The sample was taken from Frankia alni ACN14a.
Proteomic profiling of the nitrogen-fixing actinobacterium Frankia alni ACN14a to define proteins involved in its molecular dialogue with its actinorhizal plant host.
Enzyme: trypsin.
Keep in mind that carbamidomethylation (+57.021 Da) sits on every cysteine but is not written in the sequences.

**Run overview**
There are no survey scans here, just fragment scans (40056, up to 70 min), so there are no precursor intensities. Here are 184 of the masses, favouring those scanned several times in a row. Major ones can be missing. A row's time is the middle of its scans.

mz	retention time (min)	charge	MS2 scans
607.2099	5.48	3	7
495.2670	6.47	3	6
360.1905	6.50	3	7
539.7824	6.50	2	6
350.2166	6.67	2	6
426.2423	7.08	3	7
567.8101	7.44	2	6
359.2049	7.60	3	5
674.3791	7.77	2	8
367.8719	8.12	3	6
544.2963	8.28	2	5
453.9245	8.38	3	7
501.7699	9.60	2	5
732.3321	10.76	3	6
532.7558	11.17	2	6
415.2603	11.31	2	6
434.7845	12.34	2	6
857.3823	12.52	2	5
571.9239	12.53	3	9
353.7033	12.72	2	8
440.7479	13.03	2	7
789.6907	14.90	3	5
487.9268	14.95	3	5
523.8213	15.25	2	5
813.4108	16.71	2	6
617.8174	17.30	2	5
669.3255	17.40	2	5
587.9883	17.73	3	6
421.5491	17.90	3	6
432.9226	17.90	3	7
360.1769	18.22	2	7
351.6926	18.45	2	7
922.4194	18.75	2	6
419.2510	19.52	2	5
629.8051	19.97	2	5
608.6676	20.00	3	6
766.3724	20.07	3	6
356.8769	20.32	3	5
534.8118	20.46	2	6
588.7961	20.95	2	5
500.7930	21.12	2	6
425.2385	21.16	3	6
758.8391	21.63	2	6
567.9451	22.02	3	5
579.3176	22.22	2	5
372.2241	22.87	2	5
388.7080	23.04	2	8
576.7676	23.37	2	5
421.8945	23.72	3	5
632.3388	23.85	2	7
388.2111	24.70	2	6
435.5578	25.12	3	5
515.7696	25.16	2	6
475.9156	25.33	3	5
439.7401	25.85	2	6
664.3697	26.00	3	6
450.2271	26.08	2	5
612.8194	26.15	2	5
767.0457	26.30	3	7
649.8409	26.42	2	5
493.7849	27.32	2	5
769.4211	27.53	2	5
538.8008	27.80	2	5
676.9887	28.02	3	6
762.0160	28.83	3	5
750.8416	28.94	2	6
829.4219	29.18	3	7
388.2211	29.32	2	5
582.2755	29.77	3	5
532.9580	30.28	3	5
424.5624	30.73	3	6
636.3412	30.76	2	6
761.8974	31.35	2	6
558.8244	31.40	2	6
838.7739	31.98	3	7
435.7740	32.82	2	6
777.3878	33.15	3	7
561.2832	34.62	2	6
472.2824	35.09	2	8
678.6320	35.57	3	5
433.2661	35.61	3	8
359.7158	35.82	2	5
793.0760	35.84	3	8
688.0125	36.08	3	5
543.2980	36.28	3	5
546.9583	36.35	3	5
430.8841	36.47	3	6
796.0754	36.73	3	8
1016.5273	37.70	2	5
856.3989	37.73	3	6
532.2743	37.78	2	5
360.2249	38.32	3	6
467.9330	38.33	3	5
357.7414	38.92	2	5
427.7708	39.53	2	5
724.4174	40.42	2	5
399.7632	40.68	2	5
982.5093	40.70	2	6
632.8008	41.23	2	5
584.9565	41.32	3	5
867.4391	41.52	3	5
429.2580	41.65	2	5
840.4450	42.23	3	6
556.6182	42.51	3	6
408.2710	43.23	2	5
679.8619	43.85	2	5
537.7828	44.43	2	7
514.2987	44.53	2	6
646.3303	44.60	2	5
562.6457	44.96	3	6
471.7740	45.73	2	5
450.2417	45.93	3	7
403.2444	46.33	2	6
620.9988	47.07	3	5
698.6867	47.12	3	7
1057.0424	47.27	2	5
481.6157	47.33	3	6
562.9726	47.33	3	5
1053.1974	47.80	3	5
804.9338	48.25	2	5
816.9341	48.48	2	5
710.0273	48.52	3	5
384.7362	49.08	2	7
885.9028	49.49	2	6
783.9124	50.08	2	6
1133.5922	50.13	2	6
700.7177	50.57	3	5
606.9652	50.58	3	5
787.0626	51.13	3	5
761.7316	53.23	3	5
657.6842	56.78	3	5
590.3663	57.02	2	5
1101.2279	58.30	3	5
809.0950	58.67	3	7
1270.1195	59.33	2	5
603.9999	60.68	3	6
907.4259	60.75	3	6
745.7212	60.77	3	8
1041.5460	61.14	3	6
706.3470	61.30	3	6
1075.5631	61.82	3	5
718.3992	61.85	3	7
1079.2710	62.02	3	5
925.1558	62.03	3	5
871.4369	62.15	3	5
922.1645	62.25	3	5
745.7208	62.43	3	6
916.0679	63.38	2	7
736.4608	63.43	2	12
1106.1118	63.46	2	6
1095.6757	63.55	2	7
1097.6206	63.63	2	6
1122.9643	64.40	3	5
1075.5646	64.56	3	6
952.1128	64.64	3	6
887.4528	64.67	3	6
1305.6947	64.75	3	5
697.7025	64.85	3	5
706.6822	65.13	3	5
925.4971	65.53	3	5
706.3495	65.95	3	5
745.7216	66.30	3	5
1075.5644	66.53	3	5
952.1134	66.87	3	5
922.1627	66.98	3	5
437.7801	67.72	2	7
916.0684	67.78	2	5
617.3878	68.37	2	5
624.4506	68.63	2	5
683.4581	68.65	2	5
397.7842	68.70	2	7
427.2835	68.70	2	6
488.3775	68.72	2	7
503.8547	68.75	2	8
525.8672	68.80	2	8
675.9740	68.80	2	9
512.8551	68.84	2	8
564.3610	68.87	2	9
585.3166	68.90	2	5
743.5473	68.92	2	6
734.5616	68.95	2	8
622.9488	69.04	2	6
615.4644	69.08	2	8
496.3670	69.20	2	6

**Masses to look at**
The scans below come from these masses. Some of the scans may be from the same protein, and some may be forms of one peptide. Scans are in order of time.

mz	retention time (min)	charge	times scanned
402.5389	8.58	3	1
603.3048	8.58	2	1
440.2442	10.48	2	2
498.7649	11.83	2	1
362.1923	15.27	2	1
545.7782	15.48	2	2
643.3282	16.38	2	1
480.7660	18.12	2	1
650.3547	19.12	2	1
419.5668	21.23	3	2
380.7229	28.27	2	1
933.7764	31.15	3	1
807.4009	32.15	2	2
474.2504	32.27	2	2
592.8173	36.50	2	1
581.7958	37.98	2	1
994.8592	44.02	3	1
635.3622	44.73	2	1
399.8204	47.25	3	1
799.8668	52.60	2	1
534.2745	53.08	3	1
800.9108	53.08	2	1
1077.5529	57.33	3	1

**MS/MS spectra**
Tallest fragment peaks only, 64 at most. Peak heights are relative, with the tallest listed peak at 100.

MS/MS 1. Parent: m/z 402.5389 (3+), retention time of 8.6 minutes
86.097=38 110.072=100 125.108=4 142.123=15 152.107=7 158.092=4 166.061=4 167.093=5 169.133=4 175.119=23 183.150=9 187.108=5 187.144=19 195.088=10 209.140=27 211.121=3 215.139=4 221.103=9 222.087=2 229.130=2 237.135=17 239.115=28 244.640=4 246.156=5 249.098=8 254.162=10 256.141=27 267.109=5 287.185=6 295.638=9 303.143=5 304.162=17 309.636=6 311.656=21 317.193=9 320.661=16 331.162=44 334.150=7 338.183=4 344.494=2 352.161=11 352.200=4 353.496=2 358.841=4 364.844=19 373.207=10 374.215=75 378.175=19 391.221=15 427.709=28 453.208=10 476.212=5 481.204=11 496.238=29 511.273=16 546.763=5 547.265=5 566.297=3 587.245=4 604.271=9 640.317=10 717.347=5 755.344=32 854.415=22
Peaks accounted for:
175.119: y1
246.156: y2
317.193: y3
374.215: y4
511.273: y5
256.141: y5++
640.317: y6
320.661: y6++
755.344: y7
378.175: y7++
854.415: y8
427.709: y8++
496.238: y9++
331.162: y9+++
546.763: y10++
364.844: y10+++
215.139: b2
352.200: b3
566.297: b5
158.092: y1-NH3
229.130: y2-NH3
311.656: y6-H2O++
187.144: a2
167.093: int(HG-CO)
195.088: int(HG)
209.140: int(HV-CO)
211.121: int(TH-CO)
221.103: int(TH-H2O)
237.135: int(HV)
239.115: int(TH)
249.098: int(EH-H2O)
267.109: int(EH)
338.183: int(THV)
352.161: int(HVD)
453.208: int(THVD)
481.204: int(HVDE)
86.097: immonium L/I
110.072: immonium H
547.265: y10++ M+1
Proposed peptide: LTHVDEHGAAR
Conf.: 99%
Protein: Cyclic pyranopterin monophosphate synthase (moaC, Q0RC12)

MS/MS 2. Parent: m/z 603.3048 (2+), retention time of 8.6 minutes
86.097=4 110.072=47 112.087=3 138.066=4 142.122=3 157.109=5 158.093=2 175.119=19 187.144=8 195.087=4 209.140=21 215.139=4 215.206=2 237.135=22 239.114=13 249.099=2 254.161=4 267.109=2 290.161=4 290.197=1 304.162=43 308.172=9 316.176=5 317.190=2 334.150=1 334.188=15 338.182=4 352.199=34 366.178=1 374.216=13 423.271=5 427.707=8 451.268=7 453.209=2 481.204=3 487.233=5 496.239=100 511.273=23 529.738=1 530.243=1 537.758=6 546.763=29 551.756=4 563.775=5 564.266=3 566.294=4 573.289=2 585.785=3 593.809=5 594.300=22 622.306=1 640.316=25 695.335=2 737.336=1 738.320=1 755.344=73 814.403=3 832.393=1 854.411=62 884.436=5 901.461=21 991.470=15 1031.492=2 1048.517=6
Same neutral mass as scan 1, at another charge and at about the same time. Recurring here: scan 1's y4, y5, y6, y7, y8, y8++, y9++ and y10++.
Peaks accounted for:
175.119: y1
317.190: y3
374.216: y4
511.273: y5
640.316: y6
755.344: y7
854.411: y8
427.707: y8++
991.470: y9
496.239: y9++
546.763: y10++
215.139: b2
352.199: b3
451.268: b4
566.294: b5
695.335: b6
832.393: b7
1031.492: b10
157.109: y1-H2O
158.093: y1-NH3
622.306: y6-H2O
737.336: y7-H2O
738.320: y7-NH3
487.233: y9-H2O++
537.758: y10-H2O++
334.188: b3-H2O
187.144: a2
423.271: a4
594.300: p-H2O++
195.087: int(HG)
209.140: int(HV-CO)
237.135: int(HV)
239.114: int(TH)
249.099: int(EH-H2O)
267.109: int(EH)
338.182: int(THV)
453.209: int(THVD)
481.204: int(HVDE)
86.097: immonium L/I
110.072: immonium H
112.087: immonium R-NH3
Proposed peptide: LTHVDEHGAAR
Conf.: 99%
Protein: Cyclic pyranopterin monophosphate synthase (moaC, Q0RC12)

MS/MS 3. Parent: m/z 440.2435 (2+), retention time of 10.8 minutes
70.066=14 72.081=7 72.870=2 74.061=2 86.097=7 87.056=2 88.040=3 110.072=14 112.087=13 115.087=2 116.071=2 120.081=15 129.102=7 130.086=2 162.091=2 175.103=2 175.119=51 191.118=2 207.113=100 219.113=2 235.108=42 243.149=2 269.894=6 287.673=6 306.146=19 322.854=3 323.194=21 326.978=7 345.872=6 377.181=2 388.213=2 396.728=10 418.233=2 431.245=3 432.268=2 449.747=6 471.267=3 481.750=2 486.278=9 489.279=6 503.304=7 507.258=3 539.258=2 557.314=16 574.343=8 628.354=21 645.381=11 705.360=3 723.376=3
Peaks accounted for:
175.119: y1
432.268: y3
503.304: y4
574.343: y5
287.673: y5++
645.381: y6
323.194: y6++
396.728: y7++
235.108: b2
306.146: b3
377.181: b4
486.278: y4-NH3
243.149: y4-H2O++
557.314: y5-NH3
628.354: y6-NH3
388.213: y7-NH3++
207.113: a2
191.118: int(FA-CO)
219.113: int(FA)
74.061: immonium T
112.087: immonium R-NH3
120.081: immonium F
Proposed peptide: SFAAATRR
Conf.: 99%
Protein: Neutral metalloproteinase (FRAAL4610, Q0RGY3)

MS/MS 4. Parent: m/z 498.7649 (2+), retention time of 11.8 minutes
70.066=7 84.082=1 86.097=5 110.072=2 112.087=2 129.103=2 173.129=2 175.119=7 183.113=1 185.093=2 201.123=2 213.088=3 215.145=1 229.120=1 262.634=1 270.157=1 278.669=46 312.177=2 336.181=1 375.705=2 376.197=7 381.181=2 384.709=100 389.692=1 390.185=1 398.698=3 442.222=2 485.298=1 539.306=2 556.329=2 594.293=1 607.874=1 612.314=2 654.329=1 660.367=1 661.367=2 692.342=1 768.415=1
Peaks accounted for:
175.119: y1
485.298: y4
556.329: y5
278.669: y5++
336.181: y6++
768.415: y7
384.709: y7++
442.222: y8++
229.120: b2
539.306: y5-NH3
270.157: y5-NH3++
654.329: y6-NH3
375.705: y7-H2O++
376.197: y7-NH3++
201.123: a2
185.093: int(DP-CO)
213.088: int(DP)
70.066: immonium P
86.097: immonium L/I
112.087: immonium R-NH3
Proposed peptide: LDPDAGPRR
Conf.: 98%
Protein: Neutral metalloproteinase (FRAAL4610, Q0RGY3)

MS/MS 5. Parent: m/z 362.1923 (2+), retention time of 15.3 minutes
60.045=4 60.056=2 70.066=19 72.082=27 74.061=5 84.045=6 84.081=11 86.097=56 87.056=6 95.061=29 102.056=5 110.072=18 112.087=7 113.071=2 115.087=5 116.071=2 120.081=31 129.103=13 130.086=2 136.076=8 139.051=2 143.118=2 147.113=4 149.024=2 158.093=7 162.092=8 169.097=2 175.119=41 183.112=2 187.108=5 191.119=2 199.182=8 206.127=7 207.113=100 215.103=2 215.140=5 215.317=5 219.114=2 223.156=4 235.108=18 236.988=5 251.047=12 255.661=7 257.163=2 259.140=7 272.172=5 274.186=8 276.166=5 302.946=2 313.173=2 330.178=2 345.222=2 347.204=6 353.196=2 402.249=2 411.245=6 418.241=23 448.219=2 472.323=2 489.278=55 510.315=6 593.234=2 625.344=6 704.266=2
Relative to scan 3, this peptide measures about 156.10 Da lighter. Shared peaks include that scan's b2 and y1. Shifted by that mass: that scan's y3 to 276.166 (y2 here), y4 to 347.204 (y3 here), y5 to 418.241 (y4 here), y6 to 489.278 (y5 here).
Peaks accounted for:
175.119: y1
276.166: y2
347.204: y3
418.241: y4
489.278: y5
235.108: b2
448.219: b5
158.093: y1-NH3
259.140: y2-NH3
330.178: y3-NH3
60.045: a1
207.113: a2
191.119: int(FA-CO)
219.114: int(FA)
74.061: immonium T
112.087: immonium R-NH3
120.081: immonium F
Proposed peptide: SFAAATR
Conf.: 99%
Protein: Neutral metalloproteinase (FRAAL4610, Q0RGY3)

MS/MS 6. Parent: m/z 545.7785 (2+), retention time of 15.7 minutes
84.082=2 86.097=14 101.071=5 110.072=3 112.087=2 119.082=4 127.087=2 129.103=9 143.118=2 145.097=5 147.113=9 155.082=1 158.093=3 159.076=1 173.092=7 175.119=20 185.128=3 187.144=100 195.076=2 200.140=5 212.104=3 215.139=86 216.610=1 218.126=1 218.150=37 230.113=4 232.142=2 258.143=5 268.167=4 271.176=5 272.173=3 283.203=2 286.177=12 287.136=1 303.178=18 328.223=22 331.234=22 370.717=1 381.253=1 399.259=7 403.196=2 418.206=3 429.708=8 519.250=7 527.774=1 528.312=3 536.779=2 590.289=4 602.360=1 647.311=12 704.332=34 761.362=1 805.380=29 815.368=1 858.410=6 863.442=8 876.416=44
Peaks accounted for:
175.119: y1
232.142: y2
303.178: y3
418.206: y4
519.250: y5
590.289: y6
647.311: y7
704.332: y8
805.380: y9
403.196: y9++
876.416: y10
215.139: b2
286.177: b3
158.093: y1-NH3
287.136: y6-NH3++
858.410: y10-H2O
429.708: y10-H2O++
268.167: b3-H2O
187.144: a2
536.779: p-H2O++
145.097: int(AT-CO)
155.082: int(AT-H2O)
159.076: int(TG)
173.092: int(AT)
185.128: int(LA)
212.104: int(ATG-H2O)
230.113: int(ATG)
86.097: immonium L/I
112.087: immonium R-NH3
Proposed peptide: TLATGGATDAGR
Conf.: 99%
Protein: non-specific serine/threonine protein kinase (FRAAL4943, Q0RG05)

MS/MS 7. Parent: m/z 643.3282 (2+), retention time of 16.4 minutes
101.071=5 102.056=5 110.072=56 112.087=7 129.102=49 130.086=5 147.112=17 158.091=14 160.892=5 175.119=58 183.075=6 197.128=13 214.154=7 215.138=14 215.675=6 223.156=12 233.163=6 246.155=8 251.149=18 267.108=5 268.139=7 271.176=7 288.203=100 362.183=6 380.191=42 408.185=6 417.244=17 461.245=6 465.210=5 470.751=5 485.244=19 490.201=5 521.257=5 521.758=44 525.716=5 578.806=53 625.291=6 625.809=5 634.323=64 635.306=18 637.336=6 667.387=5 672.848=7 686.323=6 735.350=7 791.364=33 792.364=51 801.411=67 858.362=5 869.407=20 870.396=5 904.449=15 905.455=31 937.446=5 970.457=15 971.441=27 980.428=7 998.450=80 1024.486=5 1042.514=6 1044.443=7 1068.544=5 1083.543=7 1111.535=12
Peaks accounted for:
175.119: y1
288.203: y2
417.244: y3
801.411: y7
578.806: y11++
485.244: b5
869.407: b9
998.450: b10
1111.535: b11
158.091: y1-NH3
271.176: y2-NH3
1068.544: y10-NH3
183.075: b2-H2O
102.056: a1
970.457: a10
1083.543: a11
634.323: p-H2O++
112.087: immonium R-NH3
Proposed peptide: EAGARPSAEELR
Conf.: 90%
Protein: non-specific serine/threonine protein kinase (FRAAL4943, Q0RG05)

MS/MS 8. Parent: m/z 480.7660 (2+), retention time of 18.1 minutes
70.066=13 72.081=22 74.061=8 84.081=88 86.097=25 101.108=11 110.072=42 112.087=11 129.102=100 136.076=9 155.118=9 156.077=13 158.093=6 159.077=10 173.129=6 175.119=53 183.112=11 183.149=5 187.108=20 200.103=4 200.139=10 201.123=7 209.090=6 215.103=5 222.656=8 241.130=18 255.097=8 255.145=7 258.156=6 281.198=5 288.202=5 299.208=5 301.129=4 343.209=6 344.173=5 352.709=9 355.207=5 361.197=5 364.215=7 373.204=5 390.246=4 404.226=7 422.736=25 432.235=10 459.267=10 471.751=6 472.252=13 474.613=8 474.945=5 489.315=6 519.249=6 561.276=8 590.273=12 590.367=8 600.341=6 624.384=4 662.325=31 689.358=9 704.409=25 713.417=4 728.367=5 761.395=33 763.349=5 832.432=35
Peaks accounted for:
175.119: y1
361.197: y2
432.235: y3
561.276: y4
662.325: y5
761.395: y6
832.432: y7
200.139: b2
299.208: b3
600.341: b6
158.093: y1-NH3
344.173: y2-NH3
183.112: b2-NH3
281.198: b3-H2O
101.108: a1
472.252: p-NH3++
72.081: immonium V
74.061: immonium T
84.081: immonium K-NH3
112.087: immonium R-NH3
Proposed peptide: KAVTEAWR
Conf.: 99%
Protein: Neutral metalloproteinase (FRAAL4610, Q0RGY3)

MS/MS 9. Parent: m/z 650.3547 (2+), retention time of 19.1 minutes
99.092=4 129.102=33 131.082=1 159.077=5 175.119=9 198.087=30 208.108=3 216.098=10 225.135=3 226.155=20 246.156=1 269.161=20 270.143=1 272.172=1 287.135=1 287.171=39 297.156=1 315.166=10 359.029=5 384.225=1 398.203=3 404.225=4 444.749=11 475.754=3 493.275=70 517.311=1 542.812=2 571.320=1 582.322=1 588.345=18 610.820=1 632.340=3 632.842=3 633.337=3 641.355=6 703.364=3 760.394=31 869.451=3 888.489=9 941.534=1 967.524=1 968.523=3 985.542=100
Peaks accounted for:
175.119: y1
246.156: y2
404.225: y4
517.311: y5
588.345: y6
760.394: y8
888.489: y9
444.749: y9++
985.542: y10
493.275: y10++
542.812: y11++
571.320: y12++
159.077: b2
216.098: b3
315.166: b4
967.524: y10-H2O
968.523: y10-NH3
198.087: b3-H2O
297.156: b4-H2O
131.082: a2
287.171: a4
641.355: p-H2O++
226.155: int(PK)
398.203: int(PKGD)
582.322: int(PKGDAL)
Proposed peptide: GTGVPKGDALGTAR
Conf.: 99%
Protein: Cyclic pyranopterin monophosphate synthase (moaC, Q0RC12)

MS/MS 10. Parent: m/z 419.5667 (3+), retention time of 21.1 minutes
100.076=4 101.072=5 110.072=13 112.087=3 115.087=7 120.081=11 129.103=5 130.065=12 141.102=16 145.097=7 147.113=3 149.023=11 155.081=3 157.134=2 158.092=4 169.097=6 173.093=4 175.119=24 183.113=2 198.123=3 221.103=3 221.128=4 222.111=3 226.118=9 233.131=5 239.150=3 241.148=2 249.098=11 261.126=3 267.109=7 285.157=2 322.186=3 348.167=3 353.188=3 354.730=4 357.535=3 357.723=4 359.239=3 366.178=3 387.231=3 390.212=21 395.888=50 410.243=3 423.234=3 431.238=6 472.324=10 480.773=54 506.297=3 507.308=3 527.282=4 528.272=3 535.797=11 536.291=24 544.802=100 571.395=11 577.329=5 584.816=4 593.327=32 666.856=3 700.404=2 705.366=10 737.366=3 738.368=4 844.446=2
Peaks accounted for:
175.119: y1
322.186: y2
423.234: y3
705.366: y6
353.188: y6++
431.238: y7++
480.773: y8++
544.802: y9++
593.327: y10++
395.888: y10+++
169.097: b2
158.092: y1-NH3
844.446: y7-NH3
535.797: y9-H2O++
536.291: y9-NH3++
584.816: y10-NH3++
141.102: a2
145.097: int(AT-CO)
155.081: int(AT-H2O)
173.093: int(AT)
198.123: int(PQ-CO)
226.118: int(PQ)
101.072: immonium Q
112.087: immonium R-NH3
120.081: immonium F
Proposed peptide: APQVRPNATFR
Conf.: 99%
Protein: Neutral metalloproteinase (FRAAL4610, Q0RGY3)

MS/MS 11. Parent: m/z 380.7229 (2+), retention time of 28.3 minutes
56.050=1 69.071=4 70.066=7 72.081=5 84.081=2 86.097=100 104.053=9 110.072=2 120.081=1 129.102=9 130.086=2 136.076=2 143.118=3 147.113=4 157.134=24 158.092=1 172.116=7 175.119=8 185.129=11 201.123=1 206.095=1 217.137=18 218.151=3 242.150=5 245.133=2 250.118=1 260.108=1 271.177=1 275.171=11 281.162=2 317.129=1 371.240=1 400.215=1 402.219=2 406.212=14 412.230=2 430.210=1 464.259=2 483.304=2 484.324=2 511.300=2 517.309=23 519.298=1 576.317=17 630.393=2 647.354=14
Peaks accounted for:
147.113: y1
218.151: y2
275.171: y3
406.212: y4
519.298: y5
576.317: y6
647.354: y7
185.129: b2
242.150: b3
129.102: y1-H2O
130.086: y1-NH3
201.123: y2-NH3
157.134: a2
217.137: int(IM-CO)
245.133: int(IM)
260.108: int(MGA)
84.081: immonium K-NH3
86.097: immonium L/I
104.053: immonium M
Proposed peptide: IAGIMGAK
Conf.: 99%
Protein: Cyclic pyranopterin monophosphate synthase (moaC, Q0RC12)

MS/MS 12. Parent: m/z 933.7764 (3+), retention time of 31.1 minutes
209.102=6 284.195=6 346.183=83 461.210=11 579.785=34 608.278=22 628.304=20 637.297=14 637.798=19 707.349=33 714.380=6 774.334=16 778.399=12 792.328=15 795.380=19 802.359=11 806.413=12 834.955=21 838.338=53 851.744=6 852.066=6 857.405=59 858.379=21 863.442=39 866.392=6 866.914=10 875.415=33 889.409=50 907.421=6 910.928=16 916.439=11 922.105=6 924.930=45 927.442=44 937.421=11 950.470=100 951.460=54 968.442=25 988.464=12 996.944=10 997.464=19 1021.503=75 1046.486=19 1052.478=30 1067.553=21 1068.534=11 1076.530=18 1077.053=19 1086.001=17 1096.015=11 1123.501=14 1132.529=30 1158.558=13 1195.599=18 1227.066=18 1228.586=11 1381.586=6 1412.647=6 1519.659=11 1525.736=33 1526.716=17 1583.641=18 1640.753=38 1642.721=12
Peaks accounted for:
346.183: y4
461.210: y5
608.278: y6
707.349: y7
806.413: y8
863.442: y9
950.470: y10
1021.503: y11
1158.558: y12
579.785: y12++
637.297: y13++
802.359: y17++
866.392: y18++
937.421: y20++
1086.001: y23++
857.405: y27+++
628.304: b6
1067.553: b11
1195.599: b12
1525.736: b16
1640.753: b17
889.409: b18++
924.930: b19++
968.442: b20++
996.944: b21++
1046.486: b22++
1096.015: b23++
1227.066: b25++
927.442: p-H2O+++
209.102: int(HA)
637.798: y13++ M+1
Proposed peptide: LDGEGRPTVAAQGSADDHASGVVFDGGGR isolated at M+1
Conf.: 99%
Protein: non-specific serine/threonine protein kinase (FRAAL4943, Q0RG05)

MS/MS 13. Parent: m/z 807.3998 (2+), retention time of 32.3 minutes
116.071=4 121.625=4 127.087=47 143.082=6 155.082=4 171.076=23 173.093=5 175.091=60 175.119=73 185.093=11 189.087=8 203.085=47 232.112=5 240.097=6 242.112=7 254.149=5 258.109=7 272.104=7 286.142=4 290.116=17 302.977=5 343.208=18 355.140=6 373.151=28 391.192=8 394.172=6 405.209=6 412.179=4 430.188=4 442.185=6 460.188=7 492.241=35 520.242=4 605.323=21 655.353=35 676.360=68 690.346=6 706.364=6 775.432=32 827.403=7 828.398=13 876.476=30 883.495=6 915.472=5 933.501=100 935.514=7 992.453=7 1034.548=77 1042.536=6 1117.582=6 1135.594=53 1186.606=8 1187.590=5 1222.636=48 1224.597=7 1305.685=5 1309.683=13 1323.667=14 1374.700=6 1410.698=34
Peaks accounted for:
175.119: y1
391.192: y3
492.241: y4
605.323: y5
676.360: y6
775.432: y7
876.476: y8
933.501: y9
1034.548: y10
1135.594: y11
1222.636: y12
1410.698: y14
203.085: b2
290.116: b3
1117.582: y11-H2O
272.104: b3-H2O
373.151: b4-H2O
460.188: b5-H2O
175.091: a2
171.076: int(ST-H2O)
189.087: int(ST)
Proposed peptide: AMSTSTTGTVALTTDR isolated at M+1
Conf.: 99%
Protein: non-specific serine/threonine protein kinase (FRAAL4943, Q0RG05)

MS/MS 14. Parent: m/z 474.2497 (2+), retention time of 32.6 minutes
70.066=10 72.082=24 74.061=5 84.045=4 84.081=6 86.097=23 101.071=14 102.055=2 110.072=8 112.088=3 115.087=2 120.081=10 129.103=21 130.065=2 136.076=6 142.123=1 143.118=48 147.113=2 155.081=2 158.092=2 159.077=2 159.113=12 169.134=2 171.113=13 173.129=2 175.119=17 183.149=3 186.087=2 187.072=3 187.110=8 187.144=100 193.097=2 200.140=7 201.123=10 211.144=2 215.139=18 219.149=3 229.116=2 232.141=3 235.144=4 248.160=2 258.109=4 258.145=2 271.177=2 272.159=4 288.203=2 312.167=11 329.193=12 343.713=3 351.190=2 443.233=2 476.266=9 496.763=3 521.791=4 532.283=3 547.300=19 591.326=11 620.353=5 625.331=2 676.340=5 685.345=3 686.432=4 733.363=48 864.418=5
Peaks accounted for:
175.119: y1
232.141: y2
329.193: y3
476.266: y4
547.300: y5
676.340: y6
733.363: y7
215.139: b2
272.159: b3
158.092: y1-NH3
312.167: y3-NH3
74.061: a1
187.144: a2
143.118: int(LG-CO)
155.081: int(PG)
159.077: int(GE-CO)
171.113: int(LG)
187.072: int(GE)
258.109: int(GEA)
70.066: immonium P
84.045: immonium E-H2O
86.097: immonium L/I
102.055: immonium E
112.088: immonium R-NH3
120.081: immonium F
Proposed peptide: TLGEAFPGR
Conf.: 99%
Protein: Luciferase-like domain-containing protein (FRAAL2070, Q0RP16)

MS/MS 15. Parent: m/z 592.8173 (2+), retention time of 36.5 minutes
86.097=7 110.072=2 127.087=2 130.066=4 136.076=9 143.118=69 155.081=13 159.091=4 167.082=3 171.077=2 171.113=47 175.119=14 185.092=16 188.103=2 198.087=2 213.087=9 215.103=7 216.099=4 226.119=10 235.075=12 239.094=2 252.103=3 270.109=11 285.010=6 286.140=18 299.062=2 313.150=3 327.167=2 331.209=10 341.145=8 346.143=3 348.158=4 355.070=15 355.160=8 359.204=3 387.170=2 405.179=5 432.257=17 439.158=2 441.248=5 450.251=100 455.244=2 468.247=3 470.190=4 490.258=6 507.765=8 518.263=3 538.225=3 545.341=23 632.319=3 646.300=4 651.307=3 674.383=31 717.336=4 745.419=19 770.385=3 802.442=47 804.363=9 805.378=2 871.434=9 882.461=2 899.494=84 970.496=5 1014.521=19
Peaks accounted for:
175.119: y1
331.209: y3
432.257: y4
545.341: y5
674.383: y6
745.419: y7
802.442: y8
899.494: y9
450.251: y9++
1014.521: y10
507.765: y10++
171.113: b2
286.140: b3
882.461: y9-NH3
441.248: y9-H2O++
143.118: a2
127.087: int(PG-CO)
155.081: int(PG)
185.092: int(DP-CO)
213.087: int(DP)
215.103: int(VD)
226.119: int(PGA)
270.109: int(DPG)
341.145: int(DPGA)
355.160: int(PGAE)
468.247: int(PGAEL)
86.097: immonium L/I
Proposed peptide: AVDPGAELTGVR
Conf.: 99%
Protein: Cyclic pyranopterin monophosphate synthase (moaC, Q0RC12)

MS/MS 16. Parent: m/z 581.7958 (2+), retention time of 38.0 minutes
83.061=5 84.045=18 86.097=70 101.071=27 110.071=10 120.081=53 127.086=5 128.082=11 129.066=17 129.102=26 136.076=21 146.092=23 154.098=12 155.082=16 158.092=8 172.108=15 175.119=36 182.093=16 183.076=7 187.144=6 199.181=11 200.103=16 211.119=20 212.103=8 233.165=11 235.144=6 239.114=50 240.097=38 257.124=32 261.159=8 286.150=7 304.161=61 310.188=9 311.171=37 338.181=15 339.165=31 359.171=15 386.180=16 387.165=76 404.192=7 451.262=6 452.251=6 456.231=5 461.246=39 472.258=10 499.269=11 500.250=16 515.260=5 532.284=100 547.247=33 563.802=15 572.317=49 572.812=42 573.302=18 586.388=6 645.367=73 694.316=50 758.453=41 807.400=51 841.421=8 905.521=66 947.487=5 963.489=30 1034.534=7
Peaks accounted for:
175.119: y1
304.161: y2
547.247: y5
694.316: y6
807.400: y7
963.489: y9
1034.534: y10
200.103: b2
257.124: b3
158.092: y1-NH3
286.150: y2-H2O
182.093: b2-H2O
183.076: b2-NH3
239.114: b3-H2O
240.097: b3-NH3
338.181: b4-H2O
339.165: b4-NH3
451.262: b5-H2O
452.251: b5-NH3
841.421: b9-H2O
101.071: a1
172.108: a2
129.066: int(AG)
233.165: int(LF-CO)
261.159: int(LF)
84.045: immonium E-H2O
86.097: immonium L/I
120.081: immonium F
Proposed peptide: QAGVLFGADER
Conf.: 99%
Protein: Neutral metalloproteinase (FRAAL4610, Q0RGY3)

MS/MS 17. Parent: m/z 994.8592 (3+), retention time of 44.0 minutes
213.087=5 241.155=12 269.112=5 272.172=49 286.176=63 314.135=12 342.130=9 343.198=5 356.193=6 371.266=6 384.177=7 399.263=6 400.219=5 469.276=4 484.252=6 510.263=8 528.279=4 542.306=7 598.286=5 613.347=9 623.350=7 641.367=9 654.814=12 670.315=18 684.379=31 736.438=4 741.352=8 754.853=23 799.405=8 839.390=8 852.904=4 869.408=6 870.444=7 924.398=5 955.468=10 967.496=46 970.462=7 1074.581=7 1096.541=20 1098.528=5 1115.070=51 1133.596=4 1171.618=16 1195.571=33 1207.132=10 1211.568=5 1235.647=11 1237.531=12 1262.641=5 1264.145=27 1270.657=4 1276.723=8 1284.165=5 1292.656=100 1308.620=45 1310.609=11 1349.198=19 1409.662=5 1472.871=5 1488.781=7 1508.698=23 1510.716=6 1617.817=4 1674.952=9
Peaks accounted for:
272.172: y2
542.306: y5
613.347: y6
684.379: y7
799.405: y8
870.444: y9
967.496: y10
484.252: y10++
1096.541: y11
1211.568: y12
1308.620: y13
654.814: y13++
1409.662: y14
1510.716: y15
1115.070: y22++
1171.618: y23++
1207.132: y24++
1235.647: y25++
1264.145: y26++
1292.656: y27++
1349.198: y28++
286.176: b3
399.263: b4
641.367: b8
1276.723: b14
1472.871: b16
1674.952: b18
1284.165: y27-NH3++
623.350: b8-H2O
736.438: b9-H2O
371.266: a4
213.087: int(PD)
314.135: int(TPD)
342.130: int(PDE)
Proposed peptide: TALIGGGALPARPTPVTTPDEPADAAAAQPR
Conf.: 99%
Protein: non-specific serine/threonine protein kinase (FRAAL4943, Q0RG05)

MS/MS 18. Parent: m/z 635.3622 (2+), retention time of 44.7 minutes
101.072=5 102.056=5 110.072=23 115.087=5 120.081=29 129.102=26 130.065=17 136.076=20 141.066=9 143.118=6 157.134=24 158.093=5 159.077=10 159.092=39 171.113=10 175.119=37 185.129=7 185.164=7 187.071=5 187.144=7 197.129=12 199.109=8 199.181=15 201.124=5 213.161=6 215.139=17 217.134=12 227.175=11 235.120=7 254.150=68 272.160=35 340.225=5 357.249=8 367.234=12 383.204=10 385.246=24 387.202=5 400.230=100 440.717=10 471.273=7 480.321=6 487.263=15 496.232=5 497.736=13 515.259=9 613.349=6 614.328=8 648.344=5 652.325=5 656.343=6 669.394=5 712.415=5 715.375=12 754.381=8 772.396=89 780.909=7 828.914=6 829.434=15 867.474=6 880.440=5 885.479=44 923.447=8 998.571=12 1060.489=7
Peaks accounted for:
175.119: y1
400.230: y3
515.259: y4
614.328: y5
715.375: y6
772.396: y7
885.479: y8
998.571: y9
159.077: b2
272.160: b3
385.246: b4
158.093: y1-NH3
383.204: y3-NH3
754.381: y7-H2O
867.474: y8-H2O
141.066: b2-H2O
254.150: b3-H2O
367.234: b4-H2O
480.321: b5-H2O
357.249: a4
143.118: int(LG-CO)
171.113: int(LG)
187.144: int(TI-CO)
197.129: int(TI-H2O)
199.181: int(IL-CO)
201.124: int(TV)
215.139: int(TI)
227.175: int(IL)
101.072: immonium Q
Proposed peptide: GTILLGTVDPQR
Conf.: 99%
Protein: non-specific serine/threonine protein kinase (FRAAL4943, Q0RG05)

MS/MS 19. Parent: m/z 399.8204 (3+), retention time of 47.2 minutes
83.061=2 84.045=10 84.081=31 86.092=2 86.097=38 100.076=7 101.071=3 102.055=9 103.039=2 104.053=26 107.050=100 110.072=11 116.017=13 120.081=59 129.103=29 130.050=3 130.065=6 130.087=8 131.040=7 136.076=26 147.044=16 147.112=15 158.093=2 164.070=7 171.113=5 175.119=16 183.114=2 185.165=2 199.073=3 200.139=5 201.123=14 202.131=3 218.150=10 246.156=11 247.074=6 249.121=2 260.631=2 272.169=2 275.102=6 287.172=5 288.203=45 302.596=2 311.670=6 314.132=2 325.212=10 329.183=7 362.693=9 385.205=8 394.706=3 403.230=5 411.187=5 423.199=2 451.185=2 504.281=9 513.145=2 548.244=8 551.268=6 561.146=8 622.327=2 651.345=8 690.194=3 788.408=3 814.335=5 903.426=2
Peaks accounted for: nothing assigned
Proposed peptide: not identified

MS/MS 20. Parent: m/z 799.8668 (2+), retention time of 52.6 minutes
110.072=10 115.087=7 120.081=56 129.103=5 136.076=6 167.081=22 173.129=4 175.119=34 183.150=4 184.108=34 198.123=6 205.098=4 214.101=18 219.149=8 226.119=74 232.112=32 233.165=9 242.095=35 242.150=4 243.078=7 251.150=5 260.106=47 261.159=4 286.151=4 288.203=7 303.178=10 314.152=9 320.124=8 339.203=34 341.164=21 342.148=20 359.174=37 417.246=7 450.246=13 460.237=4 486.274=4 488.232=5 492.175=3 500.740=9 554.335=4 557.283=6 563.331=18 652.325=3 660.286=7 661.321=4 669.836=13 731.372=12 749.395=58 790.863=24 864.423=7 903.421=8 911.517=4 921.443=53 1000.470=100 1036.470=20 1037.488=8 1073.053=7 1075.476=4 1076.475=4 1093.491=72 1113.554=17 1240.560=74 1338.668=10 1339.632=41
Peaks accounted for:
175.119: y1
303.178: y2
450.246: y3
563.331: y4
749.395: y6
864.423: y7
921.443: y8
1036.470: y9
1093.491: y10
1240.560: y11
1339.632: y12
260.106: b2
359.174: b3
286.151: y2-NH3
1075.476: y10-H2O
242.095: b2-H2O
243.078: b2-NH3
341.164: b3-H2O
342.148: b3-NH3
488.232: b4-H2O
660.286: b6-H2O
232.112: a2
790.863: p-H2O++
205.098: int(FG)
233.165: int(LF-CO)
261.159: int(LF)
320.124: int(FGD)
120.081: immonium F
1076.475: y10-H2O M+1
Proposed peptide: QMVFGDGDGELFQR
Conf.: 99%
Protein: Neutral metalloproteinase (FRAAL4610, Q0RGY3)

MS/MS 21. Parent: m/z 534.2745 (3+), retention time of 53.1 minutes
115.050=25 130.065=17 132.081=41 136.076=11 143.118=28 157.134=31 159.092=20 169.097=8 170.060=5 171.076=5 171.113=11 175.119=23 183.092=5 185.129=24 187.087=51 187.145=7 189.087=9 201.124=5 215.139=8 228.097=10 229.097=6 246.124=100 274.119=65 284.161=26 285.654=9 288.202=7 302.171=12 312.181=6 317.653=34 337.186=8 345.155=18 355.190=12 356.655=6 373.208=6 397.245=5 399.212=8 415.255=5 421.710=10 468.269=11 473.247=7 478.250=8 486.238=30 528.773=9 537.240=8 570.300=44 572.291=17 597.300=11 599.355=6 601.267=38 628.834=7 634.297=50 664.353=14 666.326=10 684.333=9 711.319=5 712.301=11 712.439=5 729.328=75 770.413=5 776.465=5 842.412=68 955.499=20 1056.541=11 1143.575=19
Peaks accounted for:
175.119: y1
312.181: y2
399.212: y3
486.238: y4
601.267: y5
729.328: y6
842.412: y7
421.710: y7++
955.499: y8
478.250: y8++
1056.541: y9
528.773: y9++
1143.575: y10
572.291: y10++
628.834: y11++
664.353: y12++
274.119: b2
345.155: b3
711.319: y6-H2O
712.301: y6-NH3
356.655: y6-NH3++
246.124: a2
157.134: int(AL-CO)
171.076: int(ST-H2O)
185.129: int(AL)
187.145: int(TL-CO)
189.087: int(ST)
201.124: int(LS)
215.139: int(TL)
284.161: int(LST-H2O)
302.171: int(LST)
373.208: int(ALST)
415.255: int(LSTL)
159.092: immonium W
Proposed peptide: SWALSTLLQDSSHR
Conf.: 99%
Protein: Neutral metalloproteinase (FRAAL4610, Q0RGY3)

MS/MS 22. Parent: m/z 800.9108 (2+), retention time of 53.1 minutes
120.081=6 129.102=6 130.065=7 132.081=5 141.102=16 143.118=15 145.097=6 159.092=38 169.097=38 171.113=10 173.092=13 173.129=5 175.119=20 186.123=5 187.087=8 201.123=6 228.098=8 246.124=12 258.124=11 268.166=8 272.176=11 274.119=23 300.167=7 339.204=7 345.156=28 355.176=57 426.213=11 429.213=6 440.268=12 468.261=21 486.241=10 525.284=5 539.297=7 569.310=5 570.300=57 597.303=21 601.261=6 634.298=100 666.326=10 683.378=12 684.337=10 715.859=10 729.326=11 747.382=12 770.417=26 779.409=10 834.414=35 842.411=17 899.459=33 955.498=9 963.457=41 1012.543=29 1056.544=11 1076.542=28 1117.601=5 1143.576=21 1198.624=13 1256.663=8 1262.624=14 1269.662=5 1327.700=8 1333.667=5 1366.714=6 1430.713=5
The same neutral mass as scan 21, in a different charge state and at about the same time. Recurring here: that scan's b3, y1, y4, y6, y7, y8, y9 and y10.
Peaks accounted for:
175.119: y1
486.241: y4
729.326: y6
842.411: y7
955.498: y8
1056.544: y9
1143.576: y10
1256.663: y11
1327.700: y12
274.119: b2
345.156: b3
246.124: a2
159.092: immonium W
Proposed peptide: SWALSTLLQDSSHR
Conf.: 99%
Protein: Neutral metalloproteinase (FRAAL4610, Q0RGY3)
Looks chimeric with: AVPAWLESIPSQM(ox)R (2+), giving b2 171.113, b3 268.166, b4 339.204, b5 525.284, y5 634.298, y6 747.382, y7 834.414, y8 963.457, y9 1076.542, y10 1262.624, y12 1430.713

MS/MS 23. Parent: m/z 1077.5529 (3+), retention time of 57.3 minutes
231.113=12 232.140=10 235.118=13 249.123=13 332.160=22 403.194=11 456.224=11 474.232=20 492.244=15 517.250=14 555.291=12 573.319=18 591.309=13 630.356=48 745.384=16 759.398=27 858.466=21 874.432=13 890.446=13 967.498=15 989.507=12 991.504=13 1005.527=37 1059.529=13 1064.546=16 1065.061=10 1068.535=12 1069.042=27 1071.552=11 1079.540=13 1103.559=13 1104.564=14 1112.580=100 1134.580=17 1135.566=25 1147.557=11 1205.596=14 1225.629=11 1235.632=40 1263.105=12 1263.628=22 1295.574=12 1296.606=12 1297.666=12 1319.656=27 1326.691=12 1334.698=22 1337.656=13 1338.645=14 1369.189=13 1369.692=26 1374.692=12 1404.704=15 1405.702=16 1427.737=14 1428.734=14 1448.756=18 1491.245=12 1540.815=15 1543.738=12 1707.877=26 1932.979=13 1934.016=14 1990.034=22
Peaks accounted for:
630.356: y6
759.398: y7
858.466: y8
1005.527: y9
1134.580: y10
1235.632: y11
1334.698: y12
1707.877: y15
1932.979: y17
1990.034: y18
1112.580: y20++
1205.596: y22++
1263.105: y23++
1319.656: y24++
1369.189: y25++
1404.704: y26++
249.123: b2
492.244: b5
591.309: b6
890.446: b9
1296.606: b13
231.113: b2-H2O
332.160: b3-H2O
403.194: b4-H2O
474.232: b5-H2O
1103.559: b21-H2O++
235.118: int(PH)
517.250: int(PHGPQ)
1369.692: y25++ M+1
Proposed peptide: FTTAAVLDADPHGPQPYLVTEFVEGPTLSR isolated at M+2
Conf.: 99%
Protein: non-specific serine/threonine protein kinase (FRAAL4943, Q0RG05)

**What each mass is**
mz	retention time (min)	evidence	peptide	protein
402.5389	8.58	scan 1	LTHVDEHGAAR	moaC
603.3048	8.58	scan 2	LTHVDEHGAAR	moaC
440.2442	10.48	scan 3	SFAAATRR	Neutral metalloproteinase (Q0RGY3)
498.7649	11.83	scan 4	LDPDAGPRR	Neutral metalloproteinase (Q0RGY3)
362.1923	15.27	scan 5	SFAAATR	Neutral metalloproteinase (Q0RGY3)
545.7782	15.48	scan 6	TLATGGATDAGR	non-specific serine/threonine protein kinase (Q0RG05)
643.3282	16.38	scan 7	EAGARPSAEELR	non-specific serine/threonine protein kinase (Q0RG05)
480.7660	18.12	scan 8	KAVTEAWR	Neutral metalloproteinase (Q0RGY3)
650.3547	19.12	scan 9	GTGVPKGDALGTAR	moaC
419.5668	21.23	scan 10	APQVRPNATFR	Neutral metalloproteinase (Q0RGY3)
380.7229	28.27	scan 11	IAGIMGAK	moaC
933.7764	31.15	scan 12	LDGEGRPTVAAQGSADDHASGVVFDGGGR isolated at M+1	non-specific serine/threonine protein kinase (Q0RG05)
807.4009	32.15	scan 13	AMSTSTTGTVALTTDR isolated at M+1	non-specific serine/threonine protein kinase (Q0RG05)
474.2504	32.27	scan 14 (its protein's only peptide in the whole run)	TLGEAFPGR	Luciferase-like domain-containing protein (Q0RP16) (rests on one peptide)
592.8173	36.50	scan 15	AVDPGAELTGVR	moaC
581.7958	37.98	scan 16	QAGVLFGADER	Neutral metalloproteinase (Q0RGY3)
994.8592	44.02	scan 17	TALIGGGALPARPTPVTTPDEPADAAAAQPR	non-specific serine/threonine protein kinase (Q0RG05)
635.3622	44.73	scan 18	GTILLGTVDPQR	non-specific serine/threonine protein kinase (Q0RG05)
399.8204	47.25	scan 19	unlabelled	-
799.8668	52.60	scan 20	QMVFGDGDGELFQR	Neutral metalloproteinase (Q0RGY3)
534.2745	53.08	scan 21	SWALSTLLQDSSHR	Neutral metalloproteinase (Q0RGY3)
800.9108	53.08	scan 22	SWALSTLLQDSSHR	Neutral metalloproteinase (Q0RGY3)
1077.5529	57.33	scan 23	FTTAAVLDADPHGPQPYLVTEFVEGPTLSR isolated at M+2	non-specific serine/threonine protein kinase (Q0RG05)

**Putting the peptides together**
- Scans 1, 2, 9, 11 and 15: 4 peptides of Cyclic pyranopterin monophosphate synthase (moaC, Q0RC12). These scans cover residues 6-16, 48-69 and 132-143 of its 197 residues.
- Scans 3, 4, 5, 8, 10, 16, 20, 21 and 22: 8 peptides of Neutral metalloproteinase (FRAAL4610, Q0RGY3). These scans cover residues 45-58, 79-87, 165-178 and 325-362 of its 368 residues.
- Scans 6, 7, 12, 13, 17, 18 and 23: 7 peptides of non-specific serine/threonine protein kinase (FRAAL4943, Q0RG05). These scans cover residues 102-131, 281-323, 631-671 and 873-900 of its 933 residues.